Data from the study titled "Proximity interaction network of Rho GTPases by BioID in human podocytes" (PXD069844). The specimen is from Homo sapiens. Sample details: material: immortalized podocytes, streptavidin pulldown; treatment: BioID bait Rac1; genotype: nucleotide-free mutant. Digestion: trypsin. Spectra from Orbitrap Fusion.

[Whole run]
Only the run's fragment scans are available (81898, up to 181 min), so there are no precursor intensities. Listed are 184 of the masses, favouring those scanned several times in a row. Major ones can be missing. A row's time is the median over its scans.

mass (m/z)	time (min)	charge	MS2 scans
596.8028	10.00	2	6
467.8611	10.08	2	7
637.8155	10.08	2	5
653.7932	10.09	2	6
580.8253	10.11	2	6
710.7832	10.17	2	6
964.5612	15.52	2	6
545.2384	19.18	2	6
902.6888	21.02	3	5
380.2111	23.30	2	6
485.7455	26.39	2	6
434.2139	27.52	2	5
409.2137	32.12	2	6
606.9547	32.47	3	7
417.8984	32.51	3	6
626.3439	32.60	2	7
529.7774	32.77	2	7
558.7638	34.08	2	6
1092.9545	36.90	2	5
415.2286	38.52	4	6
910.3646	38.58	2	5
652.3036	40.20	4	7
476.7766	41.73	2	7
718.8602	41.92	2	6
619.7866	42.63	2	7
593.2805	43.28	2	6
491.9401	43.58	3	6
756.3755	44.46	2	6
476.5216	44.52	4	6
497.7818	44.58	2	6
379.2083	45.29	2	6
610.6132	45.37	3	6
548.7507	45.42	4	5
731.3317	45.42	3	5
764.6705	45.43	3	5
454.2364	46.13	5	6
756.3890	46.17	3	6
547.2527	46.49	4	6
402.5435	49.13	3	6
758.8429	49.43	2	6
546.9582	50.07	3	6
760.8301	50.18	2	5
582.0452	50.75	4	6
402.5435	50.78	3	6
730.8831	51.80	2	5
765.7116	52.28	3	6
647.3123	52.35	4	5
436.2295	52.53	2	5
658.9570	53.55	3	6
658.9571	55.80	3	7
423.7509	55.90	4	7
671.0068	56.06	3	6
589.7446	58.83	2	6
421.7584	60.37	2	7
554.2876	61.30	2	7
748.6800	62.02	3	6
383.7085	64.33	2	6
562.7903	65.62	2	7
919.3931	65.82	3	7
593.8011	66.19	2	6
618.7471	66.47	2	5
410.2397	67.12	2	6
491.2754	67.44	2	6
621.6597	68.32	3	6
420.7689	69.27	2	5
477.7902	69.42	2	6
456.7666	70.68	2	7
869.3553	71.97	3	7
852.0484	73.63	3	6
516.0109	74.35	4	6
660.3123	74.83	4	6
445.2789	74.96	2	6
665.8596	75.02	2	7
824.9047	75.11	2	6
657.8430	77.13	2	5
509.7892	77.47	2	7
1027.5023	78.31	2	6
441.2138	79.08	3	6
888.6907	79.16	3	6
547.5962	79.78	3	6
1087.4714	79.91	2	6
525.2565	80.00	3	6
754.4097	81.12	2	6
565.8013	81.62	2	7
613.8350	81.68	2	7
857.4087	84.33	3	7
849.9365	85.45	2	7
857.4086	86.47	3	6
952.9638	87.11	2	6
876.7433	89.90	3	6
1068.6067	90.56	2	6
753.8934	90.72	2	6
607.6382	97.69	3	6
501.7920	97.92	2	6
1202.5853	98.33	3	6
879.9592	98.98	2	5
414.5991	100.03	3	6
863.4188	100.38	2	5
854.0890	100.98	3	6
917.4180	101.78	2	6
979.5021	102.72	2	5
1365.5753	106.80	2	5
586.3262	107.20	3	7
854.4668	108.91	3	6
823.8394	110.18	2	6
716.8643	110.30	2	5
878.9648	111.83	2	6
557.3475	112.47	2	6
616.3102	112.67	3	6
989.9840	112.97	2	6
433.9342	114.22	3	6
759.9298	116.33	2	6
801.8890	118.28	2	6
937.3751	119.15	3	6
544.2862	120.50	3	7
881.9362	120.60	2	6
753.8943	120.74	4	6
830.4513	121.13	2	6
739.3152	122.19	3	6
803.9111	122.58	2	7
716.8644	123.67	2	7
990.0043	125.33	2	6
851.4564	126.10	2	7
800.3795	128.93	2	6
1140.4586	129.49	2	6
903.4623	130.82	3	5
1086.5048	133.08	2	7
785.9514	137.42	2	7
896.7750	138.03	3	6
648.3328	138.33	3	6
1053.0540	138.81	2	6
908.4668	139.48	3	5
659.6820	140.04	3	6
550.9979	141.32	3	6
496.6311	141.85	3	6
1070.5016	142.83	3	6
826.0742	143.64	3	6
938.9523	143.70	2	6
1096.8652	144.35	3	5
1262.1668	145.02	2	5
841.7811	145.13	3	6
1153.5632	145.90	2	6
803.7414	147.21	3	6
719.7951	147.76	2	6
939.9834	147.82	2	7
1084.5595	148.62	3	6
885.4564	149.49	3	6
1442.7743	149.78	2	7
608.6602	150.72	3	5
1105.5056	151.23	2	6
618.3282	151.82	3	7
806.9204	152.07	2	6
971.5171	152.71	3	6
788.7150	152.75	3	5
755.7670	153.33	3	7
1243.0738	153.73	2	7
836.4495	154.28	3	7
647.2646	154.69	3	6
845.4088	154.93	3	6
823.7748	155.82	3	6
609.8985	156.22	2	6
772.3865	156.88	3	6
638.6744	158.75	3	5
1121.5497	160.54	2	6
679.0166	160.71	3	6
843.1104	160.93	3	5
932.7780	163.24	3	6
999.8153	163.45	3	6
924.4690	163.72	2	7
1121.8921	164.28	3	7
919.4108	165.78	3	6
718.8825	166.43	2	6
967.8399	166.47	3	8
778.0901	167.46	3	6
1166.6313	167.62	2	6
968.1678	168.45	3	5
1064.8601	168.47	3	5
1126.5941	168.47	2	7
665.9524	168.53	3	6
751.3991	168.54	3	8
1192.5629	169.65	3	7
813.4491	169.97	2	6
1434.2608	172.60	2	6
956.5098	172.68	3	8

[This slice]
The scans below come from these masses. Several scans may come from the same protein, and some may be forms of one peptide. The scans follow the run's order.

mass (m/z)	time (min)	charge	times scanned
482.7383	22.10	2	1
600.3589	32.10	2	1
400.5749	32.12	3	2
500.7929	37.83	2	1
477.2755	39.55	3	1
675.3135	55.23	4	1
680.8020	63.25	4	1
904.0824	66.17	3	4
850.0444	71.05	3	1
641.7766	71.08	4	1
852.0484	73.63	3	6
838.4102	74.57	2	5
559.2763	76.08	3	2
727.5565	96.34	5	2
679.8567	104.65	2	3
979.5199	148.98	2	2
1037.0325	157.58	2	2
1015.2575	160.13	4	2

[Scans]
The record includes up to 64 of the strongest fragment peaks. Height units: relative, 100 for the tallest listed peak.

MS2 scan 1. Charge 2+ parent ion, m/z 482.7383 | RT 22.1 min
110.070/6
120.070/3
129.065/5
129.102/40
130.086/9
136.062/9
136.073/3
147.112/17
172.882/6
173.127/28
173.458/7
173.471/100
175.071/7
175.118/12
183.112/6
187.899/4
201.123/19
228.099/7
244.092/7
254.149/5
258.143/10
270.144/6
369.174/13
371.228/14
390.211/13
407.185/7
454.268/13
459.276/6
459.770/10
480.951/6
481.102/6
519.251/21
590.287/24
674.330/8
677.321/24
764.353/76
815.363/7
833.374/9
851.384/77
Peaks accounted for: 175.12 -> y_1 | 390.21 -> y_3 | 519.25 -> y_4 | 590.29 -> y_5 | 677.32 -> y_6 | 764.35 -> y_7 | 851.38 -> y_8 | 201.12 -> b_2 | 833.37 -> y_8-H2O | 183.11 -> b_2-H2O | 270.14 -> b_3-H2O | 173.13 -> a_2 | 175.07 -> SS internal | 244.09 -> EN internal
Peptide matches:
  ISSSAENTR - 0.99
Source protein: Lamina-associated polypeptide 2, isoforms beta/gamma (TMPO, P42167)

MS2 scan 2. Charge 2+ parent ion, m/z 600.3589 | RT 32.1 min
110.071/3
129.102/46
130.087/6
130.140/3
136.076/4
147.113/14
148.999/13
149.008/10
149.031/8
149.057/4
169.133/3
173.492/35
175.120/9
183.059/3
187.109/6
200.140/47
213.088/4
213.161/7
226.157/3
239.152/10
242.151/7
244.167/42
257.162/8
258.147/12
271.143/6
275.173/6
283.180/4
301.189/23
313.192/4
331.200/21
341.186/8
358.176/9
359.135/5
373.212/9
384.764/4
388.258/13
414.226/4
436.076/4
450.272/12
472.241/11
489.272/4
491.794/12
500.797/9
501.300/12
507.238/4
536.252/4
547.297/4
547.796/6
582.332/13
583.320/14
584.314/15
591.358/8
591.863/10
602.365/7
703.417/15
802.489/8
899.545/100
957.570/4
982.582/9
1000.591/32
Peaks accounted for: 175.12 -> y_1 | 602.37 -> y_4 | 703.42 -> y_5 | 802.49 -> y_6 | 899.55 -> y_7 | 450.27 -> y_7++ | 1000.59 -> y_8 | 500.80 -> y_8++ | 200.14 -> b_2 | 301.19 -> b_3 | 982.58 -> y_8-H2O | 491.79 -> y_8-H2O++ | 283.18 -> b_3-H2O | 591.36 -> p-H2O++ | 591.86 -> p-H2O++ 13C
Peptide matches:
  AKTPVTLK(cm)QR - 0.70
Source protein: Lamina-associated polypeptide 2, isoforms beta/gamma (TMPO, P42167), if the peptide is right

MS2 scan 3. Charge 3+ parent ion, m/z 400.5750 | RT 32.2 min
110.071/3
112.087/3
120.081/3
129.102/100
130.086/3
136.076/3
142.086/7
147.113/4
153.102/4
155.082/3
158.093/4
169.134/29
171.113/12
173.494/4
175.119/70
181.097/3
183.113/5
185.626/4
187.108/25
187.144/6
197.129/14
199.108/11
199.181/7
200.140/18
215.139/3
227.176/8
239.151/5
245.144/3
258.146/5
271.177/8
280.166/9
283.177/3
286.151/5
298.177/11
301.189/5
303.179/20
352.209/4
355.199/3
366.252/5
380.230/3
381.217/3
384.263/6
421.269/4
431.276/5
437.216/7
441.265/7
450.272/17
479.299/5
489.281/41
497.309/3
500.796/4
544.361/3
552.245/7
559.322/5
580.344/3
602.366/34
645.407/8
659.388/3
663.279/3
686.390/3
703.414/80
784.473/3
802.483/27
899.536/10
Peaks accounted for: 175.12 -> y_1 | 303.18 -> y_2 | 489.28 -> y_3 | 245.14 -> y_3++ | 602.37 -> y_4 | 703.41 -> y_5 | 352.21 -> y_5++ | 802.48 -> y_6 | 899.54 -> y_7 | 450.27 -> y_7++ | 500.80 -> y_8++ | 200.14 -> b_2 | 301.19 -> b_3 | 497.31 -> b_5 | 158.09 -> y_1-NH3 | 286.15 -> y_2-NH3 | 686.39 -> y_5-NH3 | 784.47 -> y_6-H2O | 441.27 -> y_7-H2O++ | 183.11 -> b_2-NH3 | 283.18 -> b_3-H2O | 380.23 -> b_4-H2O | 381.22 -> b_4-NH3 | 479.30 -> b_5-H2O | 580.34 -> b_6-H2O | 169.13 -> PV-CO internal | 171.11 -> TP-CO internal | 181.10 -> TP-H2O internal | 187.14 -> TL-CO internal | 197.13 -> PV internal | 199.11 -> TP internal | 215.14 -> TL internal | 280.17 -> TPV-H2O internal | 298.18 -> TPV internal | 112.09 -> immonium R-NH3
Peptide matches:
  AKTPVTLK(cm)QR - 0.75
Source protein: Lamina-associated polypeptide 2, isoforms beta/gamma (TMPO, P42167), if the peptide is right

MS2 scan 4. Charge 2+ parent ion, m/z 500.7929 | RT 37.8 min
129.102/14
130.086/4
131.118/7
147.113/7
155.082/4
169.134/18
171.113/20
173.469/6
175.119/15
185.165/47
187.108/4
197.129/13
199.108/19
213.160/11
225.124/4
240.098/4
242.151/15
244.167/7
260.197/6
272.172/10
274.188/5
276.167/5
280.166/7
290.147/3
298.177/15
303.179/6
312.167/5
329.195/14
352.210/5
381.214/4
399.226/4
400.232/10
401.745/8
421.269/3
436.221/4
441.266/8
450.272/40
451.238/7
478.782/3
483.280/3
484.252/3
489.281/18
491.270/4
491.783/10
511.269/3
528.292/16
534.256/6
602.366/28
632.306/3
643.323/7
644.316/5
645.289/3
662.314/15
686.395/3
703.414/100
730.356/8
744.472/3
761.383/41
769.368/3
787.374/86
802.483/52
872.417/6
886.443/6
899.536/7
Peaks accounted for: 175.12 -> y_1 | 303.18 -> y_2 | 489.28 -> y_3 | 602.37 -> y_4 | 703.41 -> y_5 | 352.21 -> y_5++ | 802.48 -> y_6 | 401.75 -> y_6++ | 899.54 -> y_7 | 450.27 -> y_7++ | 199.11 -> b_2 | 298.18 -> b_3 | 399.23 -> b_4 | 441.27 -> y_7-H2O++ | 280.17 -> b_3-H2O | 381.21 -> b_4-H2O | 171.11 -> a_2 | 169.13 -> PV-CO internal | 197.13 -> PV internal
Peptide matches:
  TPVTLK(cm)QR - 0.75
Source protein: Lamina-associated polypeptide 2, isoforms beta/gamma (TMPO, P42167), if the peptide is right

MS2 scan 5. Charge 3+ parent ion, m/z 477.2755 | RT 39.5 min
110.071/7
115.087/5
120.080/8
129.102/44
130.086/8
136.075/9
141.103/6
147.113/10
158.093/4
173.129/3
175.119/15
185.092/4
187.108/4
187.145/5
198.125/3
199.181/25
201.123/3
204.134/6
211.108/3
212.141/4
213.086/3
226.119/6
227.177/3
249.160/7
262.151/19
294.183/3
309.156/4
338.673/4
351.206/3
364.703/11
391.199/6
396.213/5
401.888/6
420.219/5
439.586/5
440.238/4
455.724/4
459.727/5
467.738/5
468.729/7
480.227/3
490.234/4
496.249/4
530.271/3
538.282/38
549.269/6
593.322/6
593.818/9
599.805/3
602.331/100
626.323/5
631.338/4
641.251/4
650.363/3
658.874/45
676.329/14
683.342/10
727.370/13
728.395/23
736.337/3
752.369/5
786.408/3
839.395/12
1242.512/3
Peaks accounted for: 175.12 -> y_1 | 262.15 -> y_2 | 391.20 -> y_3 | 549.27 -> y_5 | 538.28 -> y_9++ | 602.33 -> y_10++ | 401.89 -> y_10+++ | 658.87 -> y_11++ | 439.59 -> y_11+++ | 227.18 -> b_2 | 158.09 -> y_1-NH3 | 593.32 -> y_10-H2O++ | 593.82 -> y_10-NH3++ | 650.36 -> y_11-NH3++ | 199.18 -> a_2
Peptide matches:
  LLKLREQGTESR - 0.99
Source protein: Lamina-associated polypeptide 2, isoforms beta/gamma (TMPO, P42167)

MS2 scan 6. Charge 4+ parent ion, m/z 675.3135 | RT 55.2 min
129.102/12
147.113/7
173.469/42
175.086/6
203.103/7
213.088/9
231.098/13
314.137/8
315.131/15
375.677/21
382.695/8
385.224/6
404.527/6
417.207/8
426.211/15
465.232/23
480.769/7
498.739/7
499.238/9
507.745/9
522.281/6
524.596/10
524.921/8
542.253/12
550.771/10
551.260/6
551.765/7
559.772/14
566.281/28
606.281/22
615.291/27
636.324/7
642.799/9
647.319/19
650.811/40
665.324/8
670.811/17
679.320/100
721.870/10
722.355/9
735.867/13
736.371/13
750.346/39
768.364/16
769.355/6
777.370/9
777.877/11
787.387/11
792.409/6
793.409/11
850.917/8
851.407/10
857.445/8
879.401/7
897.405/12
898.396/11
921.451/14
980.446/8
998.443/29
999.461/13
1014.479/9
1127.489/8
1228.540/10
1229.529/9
Peaks accounted for: 147.11 -> y_1 | 465.23 -> y_5 | 566.28 -> y_6 | 768.36 -> y_7 | 897.41 -> y_8 | 998.44 -> y_9 | 1127.49 -> y_10 | 1228.54 -> y_11 | 385.22 -> b_3 | 522.28 -> b_4 | 636.32 -> b_5 | 382.70 -> b_6++ | 851.41 -> b_7 | 426.21 -> b_7++ | 1014.48 -> b_8 | 507.75 -> b_8++ | 551.26 -> b_9++ | 615.29 -> b_10++ | 650.81 -> b_11++ | 679.32 -> b_12++ | 735.87 -> b_13++ | 524.60 -> b_14+++ | 850.92 -> b_15++ | 129.10 -> y_1-H2O | 750.35 -> y_7-H2O | 375.68 -> y_7-H2O++ | 879.40 -> y_8-H2O | 980.45 -> y_9-H2O | 417.21 -> b_7-H2O++ | 498.74 -> b_8-H2O++ | 499.24 -> b_8-NH3++ | 542.25 -> b_9-H2O++ | 606.28 -> b_10-H2O++ | 777.37 -> b_14-H2O++ | 777.88 -> b_14-NH3++ | 670.81 -> p-H2O++++ | 203.10 -> TE-CO internal | 213.09 -> TE-H2O internal | 231.10 -> TE internal | 551.77 -> b_9++ 13C | 736.37 -> b_13++ 13C
Peptide matches:
  RVEHNQSYSQAGITETEW(ox)TSGSSK - 0.90
Source protein: Lamina-associated polypeptide 2, isoforms beta/gamma (TMPO, P42167)

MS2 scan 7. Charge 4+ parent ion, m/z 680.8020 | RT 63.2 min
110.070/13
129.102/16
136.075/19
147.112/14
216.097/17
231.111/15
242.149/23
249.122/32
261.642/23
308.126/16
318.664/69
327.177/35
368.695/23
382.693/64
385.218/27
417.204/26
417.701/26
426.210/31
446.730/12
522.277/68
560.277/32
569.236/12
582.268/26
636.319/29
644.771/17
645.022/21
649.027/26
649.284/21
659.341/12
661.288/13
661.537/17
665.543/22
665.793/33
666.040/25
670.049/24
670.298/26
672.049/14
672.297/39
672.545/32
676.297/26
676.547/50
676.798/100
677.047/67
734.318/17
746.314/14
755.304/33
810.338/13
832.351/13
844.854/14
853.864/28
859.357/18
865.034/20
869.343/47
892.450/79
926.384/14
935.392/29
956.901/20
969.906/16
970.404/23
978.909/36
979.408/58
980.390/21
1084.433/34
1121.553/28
Peaks accounted for: 147.11 -> y_1 | 746.31 -> y_14++ | 810.34 -> y_15++ | 853.86 -> y_16++ | 935.39 -> y_17++ | 978.91 -> y_18++ | 385.22 -> b_3 | 522.28 -> b_4 | 261.64 -> b_4++ | 636.32 -> b_5 | 318.66 -> b_5++ | 382.69 -> b_6++ | 426.21 -> b_7++ | 129.10 -> y_1-H2O | 844.85 -> y_16-H2O++ | 926.38 -> y_17-H2O++ | 969.91 -> y_18-H2O++ | 970.40 -> y_18-NH3++ | 417.20 -> b_7-H2O++ | 676.30 -> p-H2O++++ | 676.55 -> p-NH3++++ | 242.15 -> AGI internal | 110.07 -> immonium H | 136.08 -> immonium Y | 676.80 -> p-NH3++++ 13C | 677.05 -> p-NH3++++ 13C2 | 979.41 -> y_18++ 13C
Peptide matches:
  RVEHNQSYSQAGITETEWTSGSSK with a calcium ion in place of two protons (+37.947 Da) (unlocalised) - 0.40
Source protein: Lamina-associated polypeptide 2, isoforms beta/gamma (TMPO, P42167), if the peptide is right

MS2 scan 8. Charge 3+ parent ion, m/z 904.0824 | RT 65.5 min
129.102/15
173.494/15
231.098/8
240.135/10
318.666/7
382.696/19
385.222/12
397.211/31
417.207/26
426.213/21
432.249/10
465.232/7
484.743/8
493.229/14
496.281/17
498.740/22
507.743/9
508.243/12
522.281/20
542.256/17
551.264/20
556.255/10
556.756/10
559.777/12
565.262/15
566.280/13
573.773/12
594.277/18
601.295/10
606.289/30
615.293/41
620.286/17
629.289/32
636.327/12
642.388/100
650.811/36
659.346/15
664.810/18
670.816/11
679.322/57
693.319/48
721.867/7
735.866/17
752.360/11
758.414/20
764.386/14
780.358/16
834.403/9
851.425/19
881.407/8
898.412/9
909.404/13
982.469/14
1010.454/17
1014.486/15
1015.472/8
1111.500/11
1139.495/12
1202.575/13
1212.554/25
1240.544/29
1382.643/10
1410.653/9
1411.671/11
Peaks accounted for: 493.23 -> y_5 | 594.28 -> y_6 | 780.36 -> y_7 | 909.40 -> y_8 | 1010.45 -> y_9 | 1139.50 -> y_10 | 1240.54 -> y_11 | 1410.65 -> y_13 | 385.22 -> b_3 | 522.28 -> b_4 | 636.33 -> b_5 | 318.67 -> b_5++ | 764.39 -> b_6 | 382.70 -> b_6++ | 851.43 -> b_7 | 426.21 -> b_7++ | 1014.49 -> b_8 | 507.74 -> b_8++ | 551.26 -> b_9++ | 615.29 -> b_10++ | 650.81 -> b_11++ | 679.32 -> b_12++ | 735.87 -> b_13++ | 129.10 -> y_1-H2O | 834.40 -> b_7-NH3 | 417.21 -> b_7-H2O++ | 498.74 -> b_8-H2O++ | 542.26 -> b_9-H2O++ | 1212.55 -> b_10-NH3 | 606.29 -> b_10-H2O++ | 670.82 -> b_12-NH3++ | 898.41 -> p-NH3+++ | 231.10 -> TE internal | 508.24 -> b_8++ 13C
Peptide matches:
  RVEHNQSYSQAGITETEWTSGSS(fo)K - 0.25
  RVEHNQSYSQAGITETEWTS(fo)GSSK - 0.25
  RVEHNQSYSQAGITETEWTSGS(fo)SK - 0.25
  RVEHNQSYSQAGITETEWT(fo)SGSSK - 0.05
Positional isomers that this scan does not fully resolve.
Source protein: Lamina-associated polypeptide 2, isoforms beta/gamma (TMPO, P42167)

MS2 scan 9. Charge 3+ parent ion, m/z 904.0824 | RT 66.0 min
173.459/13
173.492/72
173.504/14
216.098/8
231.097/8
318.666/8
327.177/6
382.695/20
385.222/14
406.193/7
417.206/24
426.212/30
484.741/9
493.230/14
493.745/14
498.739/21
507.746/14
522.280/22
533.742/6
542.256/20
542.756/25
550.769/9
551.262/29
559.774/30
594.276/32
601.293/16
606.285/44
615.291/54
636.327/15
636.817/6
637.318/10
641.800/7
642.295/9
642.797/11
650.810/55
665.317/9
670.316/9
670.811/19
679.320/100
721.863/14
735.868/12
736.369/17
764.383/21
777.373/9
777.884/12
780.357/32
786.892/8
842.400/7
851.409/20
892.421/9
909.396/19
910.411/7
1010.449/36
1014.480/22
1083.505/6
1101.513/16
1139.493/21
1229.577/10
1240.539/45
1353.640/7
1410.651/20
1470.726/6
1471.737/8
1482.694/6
Peaks accounted for: 406.19 -> y_4 | 493.23 -> y_5 | 594.28 -> y_6 | 780.36 -> y_7 | 909.40 -> y_8 | 1010.45 -> y_9 | 1139.49 -> y_10 | 1240.54 -> y_11 | 1353.64 -> y_12 | 1410.65 -> y_13 | 385.22 -> b_3 | 522.28 -> b_4 | 636.33 -> b_5 | 318.67 -> b_5++ | 764.38 -> b_6 | 382.70 -> b_6++ | 851.41 -> b_7 | 426.21 -> b_7++ | 1014.48 -> b_8 | 507.75 -> b_8++ | 1101.51 -> b_9 | 551.26 -> b_9++ | 1229.58 -> b_10 | 615.29 -> b_10++ | 650.81 -> b_11++ | 679.32 -> b_12++ | 1470.73 -> b_13 | 735.87 -> b_13++ | 417.21 -> b_7-H2O++ | 498.74 -> b_8-H2O++ | 1083.51 -> b_9-H2O | 542.26 -> b_9-H2O++ | 606.29 -> b_10-H2O++ | 641.80 -> b_11-H2O++ | 642.30 -> b_11-NH3++ | 670.32 -> b_12-H2O++ | 670.81 -> b_12-NH3++ | 777.37 -> b_14-H2O++ | 842.40 -> b_15-NH3++ | 892.42 -> b_16-H2O++ | 216.10 -> QS internal | 231.10 -> TE internal | 542.76 -> b_9-H2O++ 13C | 642.80 -> b_11-NH3++ 13C | 736.37 -> b_13++ 13C | 1471.74 -> b_13 13C
Peptide matches:
  RVEHNQSYSQAGITETEWTSGS(fo)SK - 0.40
  RVEHNQSYSQAGITETEWTSGSS(fo)K - 0.40
Positional isomers that this scan does not fully resolve.
Source protein: Lamina-associated polypeptide 2, isoforms beta/gamma (TMPO, P42167)

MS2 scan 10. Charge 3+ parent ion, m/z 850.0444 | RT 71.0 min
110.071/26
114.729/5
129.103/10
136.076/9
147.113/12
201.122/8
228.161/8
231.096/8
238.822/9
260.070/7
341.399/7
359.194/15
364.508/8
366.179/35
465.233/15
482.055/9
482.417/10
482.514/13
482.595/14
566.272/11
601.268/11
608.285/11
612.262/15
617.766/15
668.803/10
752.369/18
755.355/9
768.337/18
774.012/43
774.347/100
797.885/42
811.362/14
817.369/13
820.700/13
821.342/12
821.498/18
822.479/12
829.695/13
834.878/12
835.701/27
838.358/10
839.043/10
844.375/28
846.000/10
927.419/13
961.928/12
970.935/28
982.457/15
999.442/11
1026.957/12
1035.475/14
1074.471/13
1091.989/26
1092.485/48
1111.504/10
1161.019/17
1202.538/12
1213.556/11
Peaks accounted for: nothing assigned
Peptide matches: unassigned

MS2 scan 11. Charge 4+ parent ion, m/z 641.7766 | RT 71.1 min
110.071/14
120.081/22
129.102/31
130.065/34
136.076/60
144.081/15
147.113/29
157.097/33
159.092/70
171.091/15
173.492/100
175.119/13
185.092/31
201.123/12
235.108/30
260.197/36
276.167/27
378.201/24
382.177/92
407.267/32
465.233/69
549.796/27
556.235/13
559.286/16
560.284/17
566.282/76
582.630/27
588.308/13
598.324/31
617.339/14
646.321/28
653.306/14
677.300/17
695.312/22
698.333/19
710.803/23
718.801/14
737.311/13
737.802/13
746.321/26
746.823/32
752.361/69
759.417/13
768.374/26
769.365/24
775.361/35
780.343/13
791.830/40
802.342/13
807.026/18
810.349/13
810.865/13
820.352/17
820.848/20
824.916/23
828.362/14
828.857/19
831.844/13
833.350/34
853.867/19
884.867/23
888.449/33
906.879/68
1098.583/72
Compared with scan 6, the neutral mass is about 134.15 Da lighter. Recurring here: scan 6's y_1, y_5 and y_6.
Peaks accounted for: 147.11 -> y_1 | 378.20 -> y_4 | 465.23 -> y_5 | 566.28 -> y_6 | 752.36 -> y_7 | 710.80 -> y_13++ | 746.32 -> y_14++ | 810.35 -> y_15++ | 853.87 -> y_16++ | 695.31 -> b_6 | 791.83 -> b_14++ | 906.88 -> b_16++ | 129.10 -> y_1-H2O | 737.31 -> y_14-H2O++ | 737.80 -> y_14-NH3++ | 677.30 -> b_6-H2O | 833.35 -> b_15-H2O++ | 201.12 -> a_2 | 110.07 -> immonium H | 136.08 -> immonium Y | 159.09 -> immonium W | 746.82 -> y_14++ 13C
Peptide matches:
  VEHNQSYSQAGITETEWTSGSSK with a calcium ion in place of two protons (+37.947 Da); the site is not settled - 0.90
Source protein: Lamina-associated polypeptide 2, isoforms beta/gamma (TMPO, P42167)

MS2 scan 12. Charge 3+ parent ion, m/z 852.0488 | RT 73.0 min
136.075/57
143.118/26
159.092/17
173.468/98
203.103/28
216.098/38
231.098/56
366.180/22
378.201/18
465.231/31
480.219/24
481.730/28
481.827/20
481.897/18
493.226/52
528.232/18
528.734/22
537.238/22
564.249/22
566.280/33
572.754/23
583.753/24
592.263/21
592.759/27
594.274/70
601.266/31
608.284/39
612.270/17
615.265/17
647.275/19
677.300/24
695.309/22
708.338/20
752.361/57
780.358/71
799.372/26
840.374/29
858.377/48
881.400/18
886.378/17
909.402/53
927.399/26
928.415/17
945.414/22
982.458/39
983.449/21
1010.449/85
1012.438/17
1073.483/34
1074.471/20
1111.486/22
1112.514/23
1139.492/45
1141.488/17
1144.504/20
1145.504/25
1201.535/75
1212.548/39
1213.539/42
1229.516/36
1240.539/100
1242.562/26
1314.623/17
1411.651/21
Peaks accounted for: 378.20 -> y_4 | 493.23 -> y_5 | 594.27 -> y_6 | 780.36 -> y_7 | 909.40 -> y_8 | 1010.45 -> y_9 | 1139.49 -> y_10 | 1240.54 -> y_11 | 366.18 -> b_3 | 480.22 -> b_4 | 608.28 -> b_5 | 695.31 -> b_6 | 858.38 -> b_7 | 945.41 -> b_8 | 1073.48 -> b_9 | 537.24 -> b_9++ | 1144.50 -> b_10 | 572.75 -> b_10++ | 1201.54 -> b_11 | 601.27 -> b_11++ | 1314.62 -> b_12 | 708.34 -> b_13++ | 612.27 -> y_11-NH3++ | 677.30 -> b_6-H2O | 840.37 -> b_7-H2O | 927.40 -> b_8-H2O | 528.23 -> b_9-H2O++ | 528.73 -> b_9-NH3++ | 564.25 -> b_10-NH3++ | 592.26 -> b_11-H2O++ | 592.76 -> b_11-NH3++ | 203.10 -> TE-CO internal | 216.10 -> QS internal | 231.10 -> TE internal | 136.08 -> immonium Y | 159.09 -> immonium W | 1145.50 -> b_10 13C
Peptide matches:
  VEHNQSYSQAGITETEWTS(fo)GSSK - 0.60
  VEHNQSYSQAGITETEWT(fo)SGSSK - 0.15
  VEHNQSYSQAGITET(fo)EWTSGSSK - 0.05
Positional isomers that this scan does not fully resolve.
Source protein: Lamina-associated polypeptide 2, isoforms beta/gamma (TMPO, P42167), if the peptide is right

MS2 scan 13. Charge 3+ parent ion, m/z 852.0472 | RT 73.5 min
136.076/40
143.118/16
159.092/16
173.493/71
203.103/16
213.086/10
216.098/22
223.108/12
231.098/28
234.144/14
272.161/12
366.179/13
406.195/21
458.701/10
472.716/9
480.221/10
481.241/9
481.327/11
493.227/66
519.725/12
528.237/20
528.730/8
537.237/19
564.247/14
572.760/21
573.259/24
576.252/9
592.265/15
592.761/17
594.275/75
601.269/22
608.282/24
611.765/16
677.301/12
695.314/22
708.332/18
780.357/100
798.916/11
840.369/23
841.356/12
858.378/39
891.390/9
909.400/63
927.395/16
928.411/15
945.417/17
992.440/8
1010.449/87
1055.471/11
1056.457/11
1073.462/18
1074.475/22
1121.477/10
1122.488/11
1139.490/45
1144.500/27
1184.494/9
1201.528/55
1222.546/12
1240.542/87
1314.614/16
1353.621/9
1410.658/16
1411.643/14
Peaks accounted for: 234.14 -> y_2 | 406.20 -> y_4 | 493.23 -> y_5 | 594.28 -> y_6 | 780.36 -> y_7 | 909.40 -> y_8 | 1010.45 -> y_9 | 1139.49 -> y_10 | 1240.54 -> y_11 | 1353.62 -> y_12 | 1410.66 -> y_13 | 366.18 -> b_3 | 480.22 -> b_4 | 608.28 -> b_5 | 695.31 -> b_6 | 858.38 -> b_7 | 945.42 -> b_8 | 1073.46 -> b_9 | 537.24 -> b_9++ | 1144.50 -> b_10 | 572.76 -> b_10++ | 1201.53 -> b_11 | 601.27 -> b_11++ | 1314.61 -> b_12 | 708.33 -> b_13++ | 891.39 -> y_8-H2O | 992.44 -> y_9-H2O | 1121.48 -> y_10-H2O | 611.77 -> y_11-H2O++ | 840.37 -> b_7-H2O | 841.36 -> b_7-NH3 | 927.40 -> b_8-H2O | 528.24 -> b_9-H2O++ | 528.73 -> b_9-NH3++ | 564.25 -> b_10-NH3++ | 1184.49 -> b_11-NH3 | 592.27 -> b_11-H2O++ | 592.76 -> b_11-NH3++ | 203.10 -> TE-CO internal | 213.09 -> TE-H2O internal | 216.10 -> QS internal | 231.10 -> TE internal | 272.16 -> GIT internal | 136.08 -> immonium Y | 159.09 -> immonium W | 573.26 -> b_10++ 13C | 1074.48 -> b_9 13C | 1122.49 -> y_10-H2O 13C
Peptide matches:
  VEHNQSYSQAGITETEWTSGS(fo)SK - 0.75
  VEHNQSYSQAGITETEWTSGSS(fo)K - 0.10
Positional isomers that this scan does not fully resolve.
Source protein: Lamina-associated polypeptide 2, isoforms beta/gamma (TMPO, P42167)

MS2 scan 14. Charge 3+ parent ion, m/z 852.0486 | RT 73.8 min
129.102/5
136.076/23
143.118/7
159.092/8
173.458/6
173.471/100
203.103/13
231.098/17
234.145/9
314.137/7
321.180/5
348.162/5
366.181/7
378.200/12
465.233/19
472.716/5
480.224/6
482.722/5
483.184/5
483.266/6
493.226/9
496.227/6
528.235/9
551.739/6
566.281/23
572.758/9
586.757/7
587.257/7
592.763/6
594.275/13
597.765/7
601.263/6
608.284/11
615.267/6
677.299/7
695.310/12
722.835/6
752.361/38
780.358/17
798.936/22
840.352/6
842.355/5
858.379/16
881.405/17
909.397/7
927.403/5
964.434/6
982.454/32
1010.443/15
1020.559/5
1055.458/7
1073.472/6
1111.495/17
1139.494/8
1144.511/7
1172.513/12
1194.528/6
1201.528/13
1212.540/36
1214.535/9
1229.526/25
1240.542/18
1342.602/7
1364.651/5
Peaks accounted for: nothing assigned
Peptide matches: none found

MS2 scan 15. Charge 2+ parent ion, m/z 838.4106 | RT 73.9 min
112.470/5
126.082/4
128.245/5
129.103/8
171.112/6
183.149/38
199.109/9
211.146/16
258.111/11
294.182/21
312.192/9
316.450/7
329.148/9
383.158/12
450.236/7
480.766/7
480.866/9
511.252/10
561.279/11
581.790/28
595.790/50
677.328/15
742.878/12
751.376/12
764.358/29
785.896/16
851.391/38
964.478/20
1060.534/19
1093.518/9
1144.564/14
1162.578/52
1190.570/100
Peaks accounted for: 677.33 -> y_6 | 764.36 -> y_7 | 851.39 -> y_8 | 964.48 -> y_9 | 1093.52 -> y_10 | 1190.57 -> y_11 | 595.79 -> y_11++ | 751.38 -> y_14++ | 785.90 -> y_15-H2O++ | 258.11 -> b_3-H2O | 171.11 -> TP-CO internal | 183.15 -> PL-CO internal | 199.11 -> TP internal | 211.15 -> PL internal | 294.18 -> TPL-H2O internal | 312.19 -> TPL internal
Peptide matches:
  SSTPLPT(fo)ISSSAENTR - 0.25
  (fo)-SSTPLPTISSSAENTR - 0.05
Positional isomers that this scan does not fully resolve.
Source protein: Lamina-associated polypeptide 2, isoforms beta/gamma (TMPO, P42167), if the peptide is right

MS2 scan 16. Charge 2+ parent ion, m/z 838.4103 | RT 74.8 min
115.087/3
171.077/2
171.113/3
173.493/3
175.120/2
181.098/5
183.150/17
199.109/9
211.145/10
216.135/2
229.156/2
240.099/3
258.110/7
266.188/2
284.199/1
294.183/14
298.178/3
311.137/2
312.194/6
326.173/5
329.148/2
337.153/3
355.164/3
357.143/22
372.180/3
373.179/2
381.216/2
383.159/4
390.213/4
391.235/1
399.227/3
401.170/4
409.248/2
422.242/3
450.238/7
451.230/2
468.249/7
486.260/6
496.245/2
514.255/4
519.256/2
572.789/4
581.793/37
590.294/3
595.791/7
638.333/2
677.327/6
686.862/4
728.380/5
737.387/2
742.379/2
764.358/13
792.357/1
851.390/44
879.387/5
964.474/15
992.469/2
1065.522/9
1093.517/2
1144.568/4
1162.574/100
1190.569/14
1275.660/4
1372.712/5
Peaks accounted for: 175.12 -> y_1 | 390.21 -> y_3 | 519.26 -> y_4 | 590.29 -> y_5 | 677.33 -> y_6 | 764.36 -> y_7 | 851.39 -> y_8 | 964.47 -> y_9 | 1065.52 -> y_10 | 1162.57 -> y_11 | 581.79 -> y_11++ | 1275.66 -> y_12 | 638.33 -> y_12++ | 1372.71 -> y_13 | 686.86 -> y_13++ | 737.39 -> y_14++ | 401.17 -> b_4 | 514.26 -> b_5 | 1144.57 -> y_11-H2O | 572.79 -> y_11-H2O++ | 728.38 -> y_14-H2O++ | 383.16 -> b_4-H2O | 496.25 -> b_5-H2O | 486.26 -> a_5 | 171.11 -> TP-CO internal | 181.10 -> TP-H2O internal | 183.15 -> PL-CO internal | 199.11 -> TP internal | 211.15 -> PL internal | 294.18 -> TPL-H2O internal | 312.19 -> TPL internal | 399.23 -> STPL internal | 409.25 -> TPLP internal
Peptide matches:
  (fo)-SSTPLPTISSSAENTR - 0.45
  S(fo)STPLPTISSSAENTR - 0.20
  SS(fo)TPLPTISSSAENTR - 0.20
Positional isomers that this scan does not fully resolve.
Source protein: Lamina-associated polypeptide 2, isoforms beta/gamma (TMPO, P42167)

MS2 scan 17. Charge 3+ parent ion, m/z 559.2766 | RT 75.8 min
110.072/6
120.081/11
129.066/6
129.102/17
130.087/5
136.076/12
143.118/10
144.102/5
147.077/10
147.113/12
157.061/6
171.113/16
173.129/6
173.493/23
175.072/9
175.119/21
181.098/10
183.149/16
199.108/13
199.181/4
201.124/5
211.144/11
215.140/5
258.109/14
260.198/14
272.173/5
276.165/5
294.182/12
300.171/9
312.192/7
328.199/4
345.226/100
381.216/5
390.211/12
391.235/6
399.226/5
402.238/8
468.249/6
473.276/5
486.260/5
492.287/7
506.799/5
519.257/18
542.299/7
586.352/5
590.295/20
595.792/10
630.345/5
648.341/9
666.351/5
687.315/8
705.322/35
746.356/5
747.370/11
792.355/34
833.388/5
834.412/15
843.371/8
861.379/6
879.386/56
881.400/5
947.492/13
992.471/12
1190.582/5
Compared with scan 1, the neutral mass is about 711.35 Da heavier. Recurring here: scan 1's y_1, y_3, y_4 and y_5.
Peaks accounted for: 175.12 -> y_1 | 390.21 -> y_3 | 519.26 -> y_4 | 590.30 -> y_5 | 705.32 -> y_6 | 792.36 -> y_7 | 879.39 -> y_8 | 992.47 -> y_9 | 1190.58 -> y_11 | 595.79 -> y_11++ | 175.07 -> b_2 | 486.26 -> b_5 | 687.32 -> y_6-H2O | 861.38 -> y_8-H2O | 157.06 -> b_2-H2O | 258.11 -> b_3-H2O | 468.25 -> b_5-H2O | 666.35 -> b_7-H2O | 147.08 -> a_2 | 294.18 -> TPL-H2O internal | 312.19 -> TPL internal | 399.23 -> STPL internal
Peptide matches:
  SSTPLPTISSS(fo)AENTR - 0.90
Source protein: Lamina-associated polypeptide 2, isoforms beta/gamma (TMPO, P42167)

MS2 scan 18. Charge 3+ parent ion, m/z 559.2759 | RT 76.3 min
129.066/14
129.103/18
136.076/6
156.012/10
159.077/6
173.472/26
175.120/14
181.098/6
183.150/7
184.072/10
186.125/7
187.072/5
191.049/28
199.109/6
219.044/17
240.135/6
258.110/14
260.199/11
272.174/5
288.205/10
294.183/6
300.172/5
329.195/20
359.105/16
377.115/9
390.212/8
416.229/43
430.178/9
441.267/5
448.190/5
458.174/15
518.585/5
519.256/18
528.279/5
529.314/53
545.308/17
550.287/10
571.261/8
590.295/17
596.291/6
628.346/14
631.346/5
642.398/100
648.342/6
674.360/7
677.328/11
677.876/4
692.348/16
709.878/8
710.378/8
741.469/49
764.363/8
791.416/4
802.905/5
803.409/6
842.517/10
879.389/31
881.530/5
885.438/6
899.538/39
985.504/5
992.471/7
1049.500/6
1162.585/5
The same precursor as scan 17 and at about the same time. A modification may sit on another residue here, which would move the fragments between the two sites. Shared peaks include scan 17's y_1, y_3, y_4, y_5, y_8 and y_9.
Peaks accounted for: 175.12 -> y_1 | 390.21 -> y_3 | 519.26 -> y_4 | 590.30 -> y_5 | 677.33 -> y_6 | 764.36 -> y_7 | 879.39 -> y_8 | 992.47 -> y_9 | 692.35 -> y_13-NH3++ | 258.11 -> b_3-H2O
Peptide matches:
  SSTPLPTIS(fo)SSAENTR - 0.85
  SSTPLPTISS(fo)SAENTR - 0.05
Positional isomers that this scan does not fully resolve.
Source protein: Lamina-associated polypeptide 2, isoforms beta/gamma (TMPO, P42167)

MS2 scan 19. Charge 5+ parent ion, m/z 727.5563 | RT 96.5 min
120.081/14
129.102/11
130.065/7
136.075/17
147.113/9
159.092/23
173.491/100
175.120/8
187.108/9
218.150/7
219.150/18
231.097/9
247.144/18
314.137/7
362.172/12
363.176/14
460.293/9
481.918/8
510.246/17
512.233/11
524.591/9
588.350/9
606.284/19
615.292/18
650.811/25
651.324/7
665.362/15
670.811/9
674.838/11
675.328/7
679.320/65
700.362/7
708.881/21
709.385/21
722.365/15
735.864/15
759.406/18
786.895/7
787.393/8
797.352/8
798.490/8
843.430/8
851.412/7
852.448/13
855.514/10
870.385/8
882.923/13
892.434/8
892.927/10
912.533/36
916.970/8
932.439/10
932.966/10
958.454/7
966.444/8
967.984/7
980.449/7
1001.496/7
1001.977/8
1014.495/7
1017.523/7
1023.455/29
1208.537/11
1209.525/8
Relative to scan 6, this peptide measures about 935.52 Da heavier. Shared peaks include that scan's b_7, b_8, b_10++, b_11++, b_12++, b_13++ and b_14+++.
Peaks accounted for: 175.12 -> y_1 | 460.29 -> y_4 | 588.35 -> y_5 | 798.49 -> y_7 | 855.51 -> y_8 | 912.53 -> y_9 | 665.36 -> y_13++ | 708.88 -> y_14++ | 759.41 -> y_15++ | 852.45 -> y_16++ | 916.97 -> y_17++ | 851.41 -> b_7 | 1014.50 -> b_8 | 615.29 -> b_10++ | 650.81 -> b_11++ | 679.32 -> b_12++ | 735.86 -> b_13++ | 524.59 -> b_14+++ | 700.36 -> y_14-NH3++ | 120.08 -> b_2-NH3++ | 606.28 -> b_10-H2O++ | 670.81 -> b_12-NH3++ | 892.43 -> b_16-H2O++ | 892.93 -> b_16-NH3++ | 231.10 -> TE internal | 136.08 -> immonium Y | 159.09 -> immonium W | 709.39 -> y_14++ 13C
Peptide matches:
  RVEHNQSYSQAGITETEWTSGSSK(cm)GGPLQALTR - 0.70
Source protein: Lamina-associated polypeptide 2, isoforms beta/gamma (TMPO, P42167), if the peptide is right

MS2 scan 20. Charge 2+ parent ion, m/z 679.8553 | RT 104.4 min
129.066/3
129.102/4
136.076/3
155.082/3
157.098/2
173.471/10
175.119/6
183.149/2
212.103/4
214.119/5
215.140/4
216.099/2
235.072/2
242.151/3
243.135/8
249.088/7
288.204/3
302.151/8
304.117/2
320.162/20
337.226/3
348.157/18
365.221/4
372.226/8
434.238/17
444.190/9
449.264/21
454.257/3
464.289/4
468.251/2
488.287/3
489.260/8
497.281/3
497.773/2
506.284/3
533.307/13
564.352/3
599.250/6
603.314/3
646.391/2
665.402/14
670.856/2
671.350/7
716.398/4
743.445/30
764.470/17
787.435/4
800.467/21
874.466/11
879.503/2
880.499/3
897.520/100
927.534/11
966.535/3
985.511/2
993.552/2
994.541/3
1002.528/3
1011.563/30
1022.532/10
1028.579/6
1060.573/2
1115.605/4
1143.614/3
Peaks accounted for: 175.12 -> y_1 | 434.24 -> y_4 | 533.31 -> y_5 | 646.39 -> y_6 | 743.45 -> y_7 | 372.23 -> y_7++ | 800.47 -> y_8 | 897.52 -> y_9 | 449.26 -> y_9++ | 1011.56 -> y_10 | 506.28 -> y_10++ | 249.09 -> b_2 | 348.16 -> b_3 | 879.50 -> y_9-H2O | 880.50 -> y_9-NH3 | 993.55 -> y_10-H2O | 994.54 -> y_10-NH3 | 497.28 -> y_10-H2O++ | 497.77 -> y_10-NH3++ | 444.19 -> b_4-H2O | 599.25 -> b_6-NH3 | 320.16 -> a_3 | 670.86 -> p-H2O++ | 671.35 -> p-NH3++ | 129.10 -> GV-CO internal | 155.08 -> PG internal | 157.10 -> GV internal | 212.10 -> NP internal | 214.12 -> VN internal | 365.22 -> PGPI internal | 464.29 -> PGPIV internal | 136.08 -> immonium Y
Peptide matches:
  (fo)-YGVNPGPIVGTTR - 0.85
Source protein: Lamina-associated polypeptide 2, isoforms beta/gamma (TMPO, P42167)

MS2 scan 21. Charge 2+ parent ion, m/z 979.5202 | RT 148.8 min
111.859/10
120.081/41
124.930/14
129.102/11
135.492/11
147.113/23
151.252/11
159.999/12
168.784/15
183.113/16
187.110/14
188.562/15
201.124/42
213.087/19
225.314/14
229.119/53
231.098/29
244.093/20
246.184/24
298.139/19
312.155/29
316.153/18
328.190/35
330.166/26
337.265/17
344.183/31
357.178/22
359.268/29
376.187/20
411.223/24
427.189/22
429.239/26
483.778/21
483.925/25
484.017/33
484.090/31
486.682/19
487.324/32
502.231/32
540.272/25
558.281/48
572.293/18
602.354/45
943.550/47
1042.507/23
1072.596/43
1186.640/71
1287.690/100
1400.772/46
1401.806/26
Peaks accounted for: 147.11 -> y_1 | 246.18 -> y_2 | 359.27 -> y_3 | 487.32 -> y_4 | 602.35 -> y_5 | 943.55 -> y_8 | 1072.60 -> y_9 | 1186.64 -> y_10 | 1287.69 -> y_11 | 1400.77 -> y_12 | 229.12 -> b_2 | 328.19 -> b_3 | 429.24 -> b_4 | 558.28 -> b_5 | 129.10 -> y_1-H2O | 411.22 -> b_4-H2O | 540.27 -> b_5-H2O | 201.12 -> a_2 | 213.09 -> TE-H2O internal | 231.10 -> TE internal | 244.09 -> NE internal | 298.14 -> DVT-H2O internal | 312.16 -> VTE-H2O internal | 316.15 -> DVT internal | 330.17 -> VTE internal | 344.18 -> TEL internal | 357.18 -> LDQ internal
Peptide matches:
  LDVTELTNEDLLDQLVK - 0.99
Source protein: Lamina-associated polypeptide 2, isoforms beta/gamma (TMPO, P42167)

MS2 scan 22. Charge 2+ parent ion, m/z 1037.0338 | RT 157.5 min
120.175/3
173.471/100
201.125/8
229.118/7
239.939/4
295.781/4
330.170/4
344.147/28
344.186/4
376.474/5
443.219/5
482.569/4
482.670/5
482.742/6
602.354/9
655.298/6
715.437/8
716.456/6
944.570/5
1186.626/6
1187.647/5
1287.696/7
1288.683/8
Against scan 21, the neutral mass is about 115.03 Da heavier. The peaks in common include that scan's y_5, y_10 and y_11. Moved by the same mass: scan 21's b_2 to 344.15 (b_3 here), b_3 to 443.22 (b_4 here).
Peaks accounted for: 602.35 -> y_5 | 715.44 -> y_6 | 1186.63 -> y_10 | 1287.70 -> y_11 | 229.12 -> b_2 | 344.15 -> b_3 | 443.22 -> b_4 | 655.30 -> b_6-H2O | 201.13 -> a_2 | 330.17 -> VTE internal | 344.19 -> TEL internal
Peptide matches:
  DLDVTELTNEDLLDQLVK - 0.90
Source protein: Lamina-associated polypeptide 2, isoforms beta/gamma (TMPO, P42167)

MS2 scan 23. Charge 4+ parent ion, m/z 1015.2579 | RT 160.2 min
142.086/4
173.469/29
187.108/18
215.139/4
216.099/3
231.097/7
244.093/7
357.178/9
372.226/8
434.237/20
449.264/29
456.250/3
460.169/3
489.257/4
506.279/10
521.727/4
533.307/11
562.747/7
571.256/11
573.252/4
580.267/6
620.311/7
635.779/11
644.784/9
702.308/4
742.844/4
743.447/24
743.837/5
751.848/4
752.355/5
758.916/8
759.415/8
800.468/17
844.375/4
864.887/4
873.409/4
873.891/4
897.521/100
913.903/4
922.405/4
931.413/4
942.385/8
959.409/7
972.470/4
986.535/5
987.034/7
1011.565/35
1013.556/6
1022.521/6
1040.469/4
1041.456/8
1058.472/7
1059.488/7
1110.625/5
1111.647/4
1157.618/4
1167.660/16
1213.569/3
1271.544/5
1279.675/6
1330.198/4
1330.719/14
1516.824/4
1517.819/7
Peaks accounted for: 434.24 -> y_4 | 533.31 -> y_5 | 743.45 -> y_7 | 372.23 -> y_7++ | 800.47 -> y_8 | 897.52 -> y_9 | 449.26 -> y_9++ | 1011.57 -> y_10 | 1110.63 -> y_11 | 1167.66 -> y_12 | 1330.72 -> y_13 | 1516.82 -> y_14 | 758.92 -> y_14++ | 986.54 -> y_18++ | 844.38 -> b_7 | 959.41 -> b_8 | 1058.47 -> b_9 | 580.27 -> b_10++ | 644.78 -> b_11++ | 751.85 -> b_13++ | 1040.47 -> b_9-H2O | 571.26 -> b_10-H2O++ | 1271.54 -> b_11-NH3 | 635.78 -> b_11-H2O++ | 742.84 -> b_13-H2O++ | 864.89 -> b_15-NH3++ | 922.41 -> b_16-NH3++ | 1213.57 -> b_21-NH3++ | 931.41 -> a_8 | 215.14 -> LT internal | 216.10 -> TN internal | 231.10 -> TE internal | 244.09 -> NE internal | 357.18 -> LDQ internal | 456.25 -> DQLV internal | 460.17 -> TNED internal | 752.36 -> b_13++ 13C | 759.42 -> y_14++ 13C | 987.03 -> y_18++ 13C | 1517.82 -> y_14 13C
Peptide matches:
  QEDKDDLDVTELTNEDLLDQLVK(cm)YGVNPGPIVGTTR - 0.40
Source protein: Lamina-associated polypeptide 2, isoforms beta/gamma (TMPO, P42167), if the peptide is right

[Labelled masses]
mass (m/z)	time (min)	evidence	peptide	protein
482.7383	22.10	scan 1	ISSSAENTR	TMPO
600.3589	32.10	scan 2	AKTPVTLK(cm)QR (uncertain)	TMPO, if the peptide is right
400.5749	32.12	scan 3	AKTPVTLK(cm)QR (uncertain)	TMPO, if the peptide is right
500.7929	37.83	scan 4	TPVTLK(cm)QR (uncertain)	TMPO, if the peptide is right
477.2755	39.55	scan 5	LLKLREQGTESR	TMPO
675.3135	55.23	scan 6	RVEHNQSYSQAGITETEW(ox)TSGSSK	TMPO
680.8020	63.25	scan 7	RVEHNQSYSQAGITETEWTSGSSK and a calcium ion in place of two protons (+37.947 Da), position not fixed by the fragments (only a guess)	TMPO, if the peptide is right
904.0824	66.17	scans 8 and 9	RVEHNQSYSQAGITETEWTSGS(fo)SK (site uncertain)	TMPO
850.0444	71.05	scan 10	unassigned	-
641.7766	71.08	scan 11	VEHNQSYSQAGITETEWTSGSSK and a calcium ion in place of two protons (+37.947 Da), position not fixed by the fragments	TMPO
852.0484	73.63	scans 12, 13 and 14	VEHNQSYSQAGITETEWTSGS(fo)SK (site uncertain)	TMPO
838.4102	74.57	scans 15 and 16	(fo)-SSTPLPTISSSAENTR (site uncertain)	TMPO
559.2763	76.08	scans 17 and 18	SSTPLPTISSS(fo)AENTR	TMPO
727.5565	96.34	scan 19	RVEHNQSYSQAGITETEWTSGSSK(cm)GGPLQALTR (uncertain)	TMPO, if the peptide is right
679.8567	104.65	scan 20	(fo)-YGVNPGPIVGTTR	TMPO
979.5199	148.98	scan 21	LDVTELTNEDLLDQLVK	TMPO
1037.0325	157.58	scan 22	DLDVTELTNEDLLDQLVK	TMPO
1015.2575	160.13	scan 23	QEDKDDLDVTELTNEDLLDQLVK(cm)YGVNPGPIVGTTR (only a guess)	TMPO, if the peptide is right

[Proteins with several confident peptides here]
- Scans 1, 5, 6, 8, 9, 11, 13, 16, 17, 18, 20, 21 and 22: 8 peptides of Lamina-associated polypeptide 2, isoforms beta/gamma (TMPO, P42167). These scans cover residues 109-139, 146-173 and 216-239 of its 454 residues. Scans 2, 3, 4, 7, 12, 15, 19 and 23 may belong here too.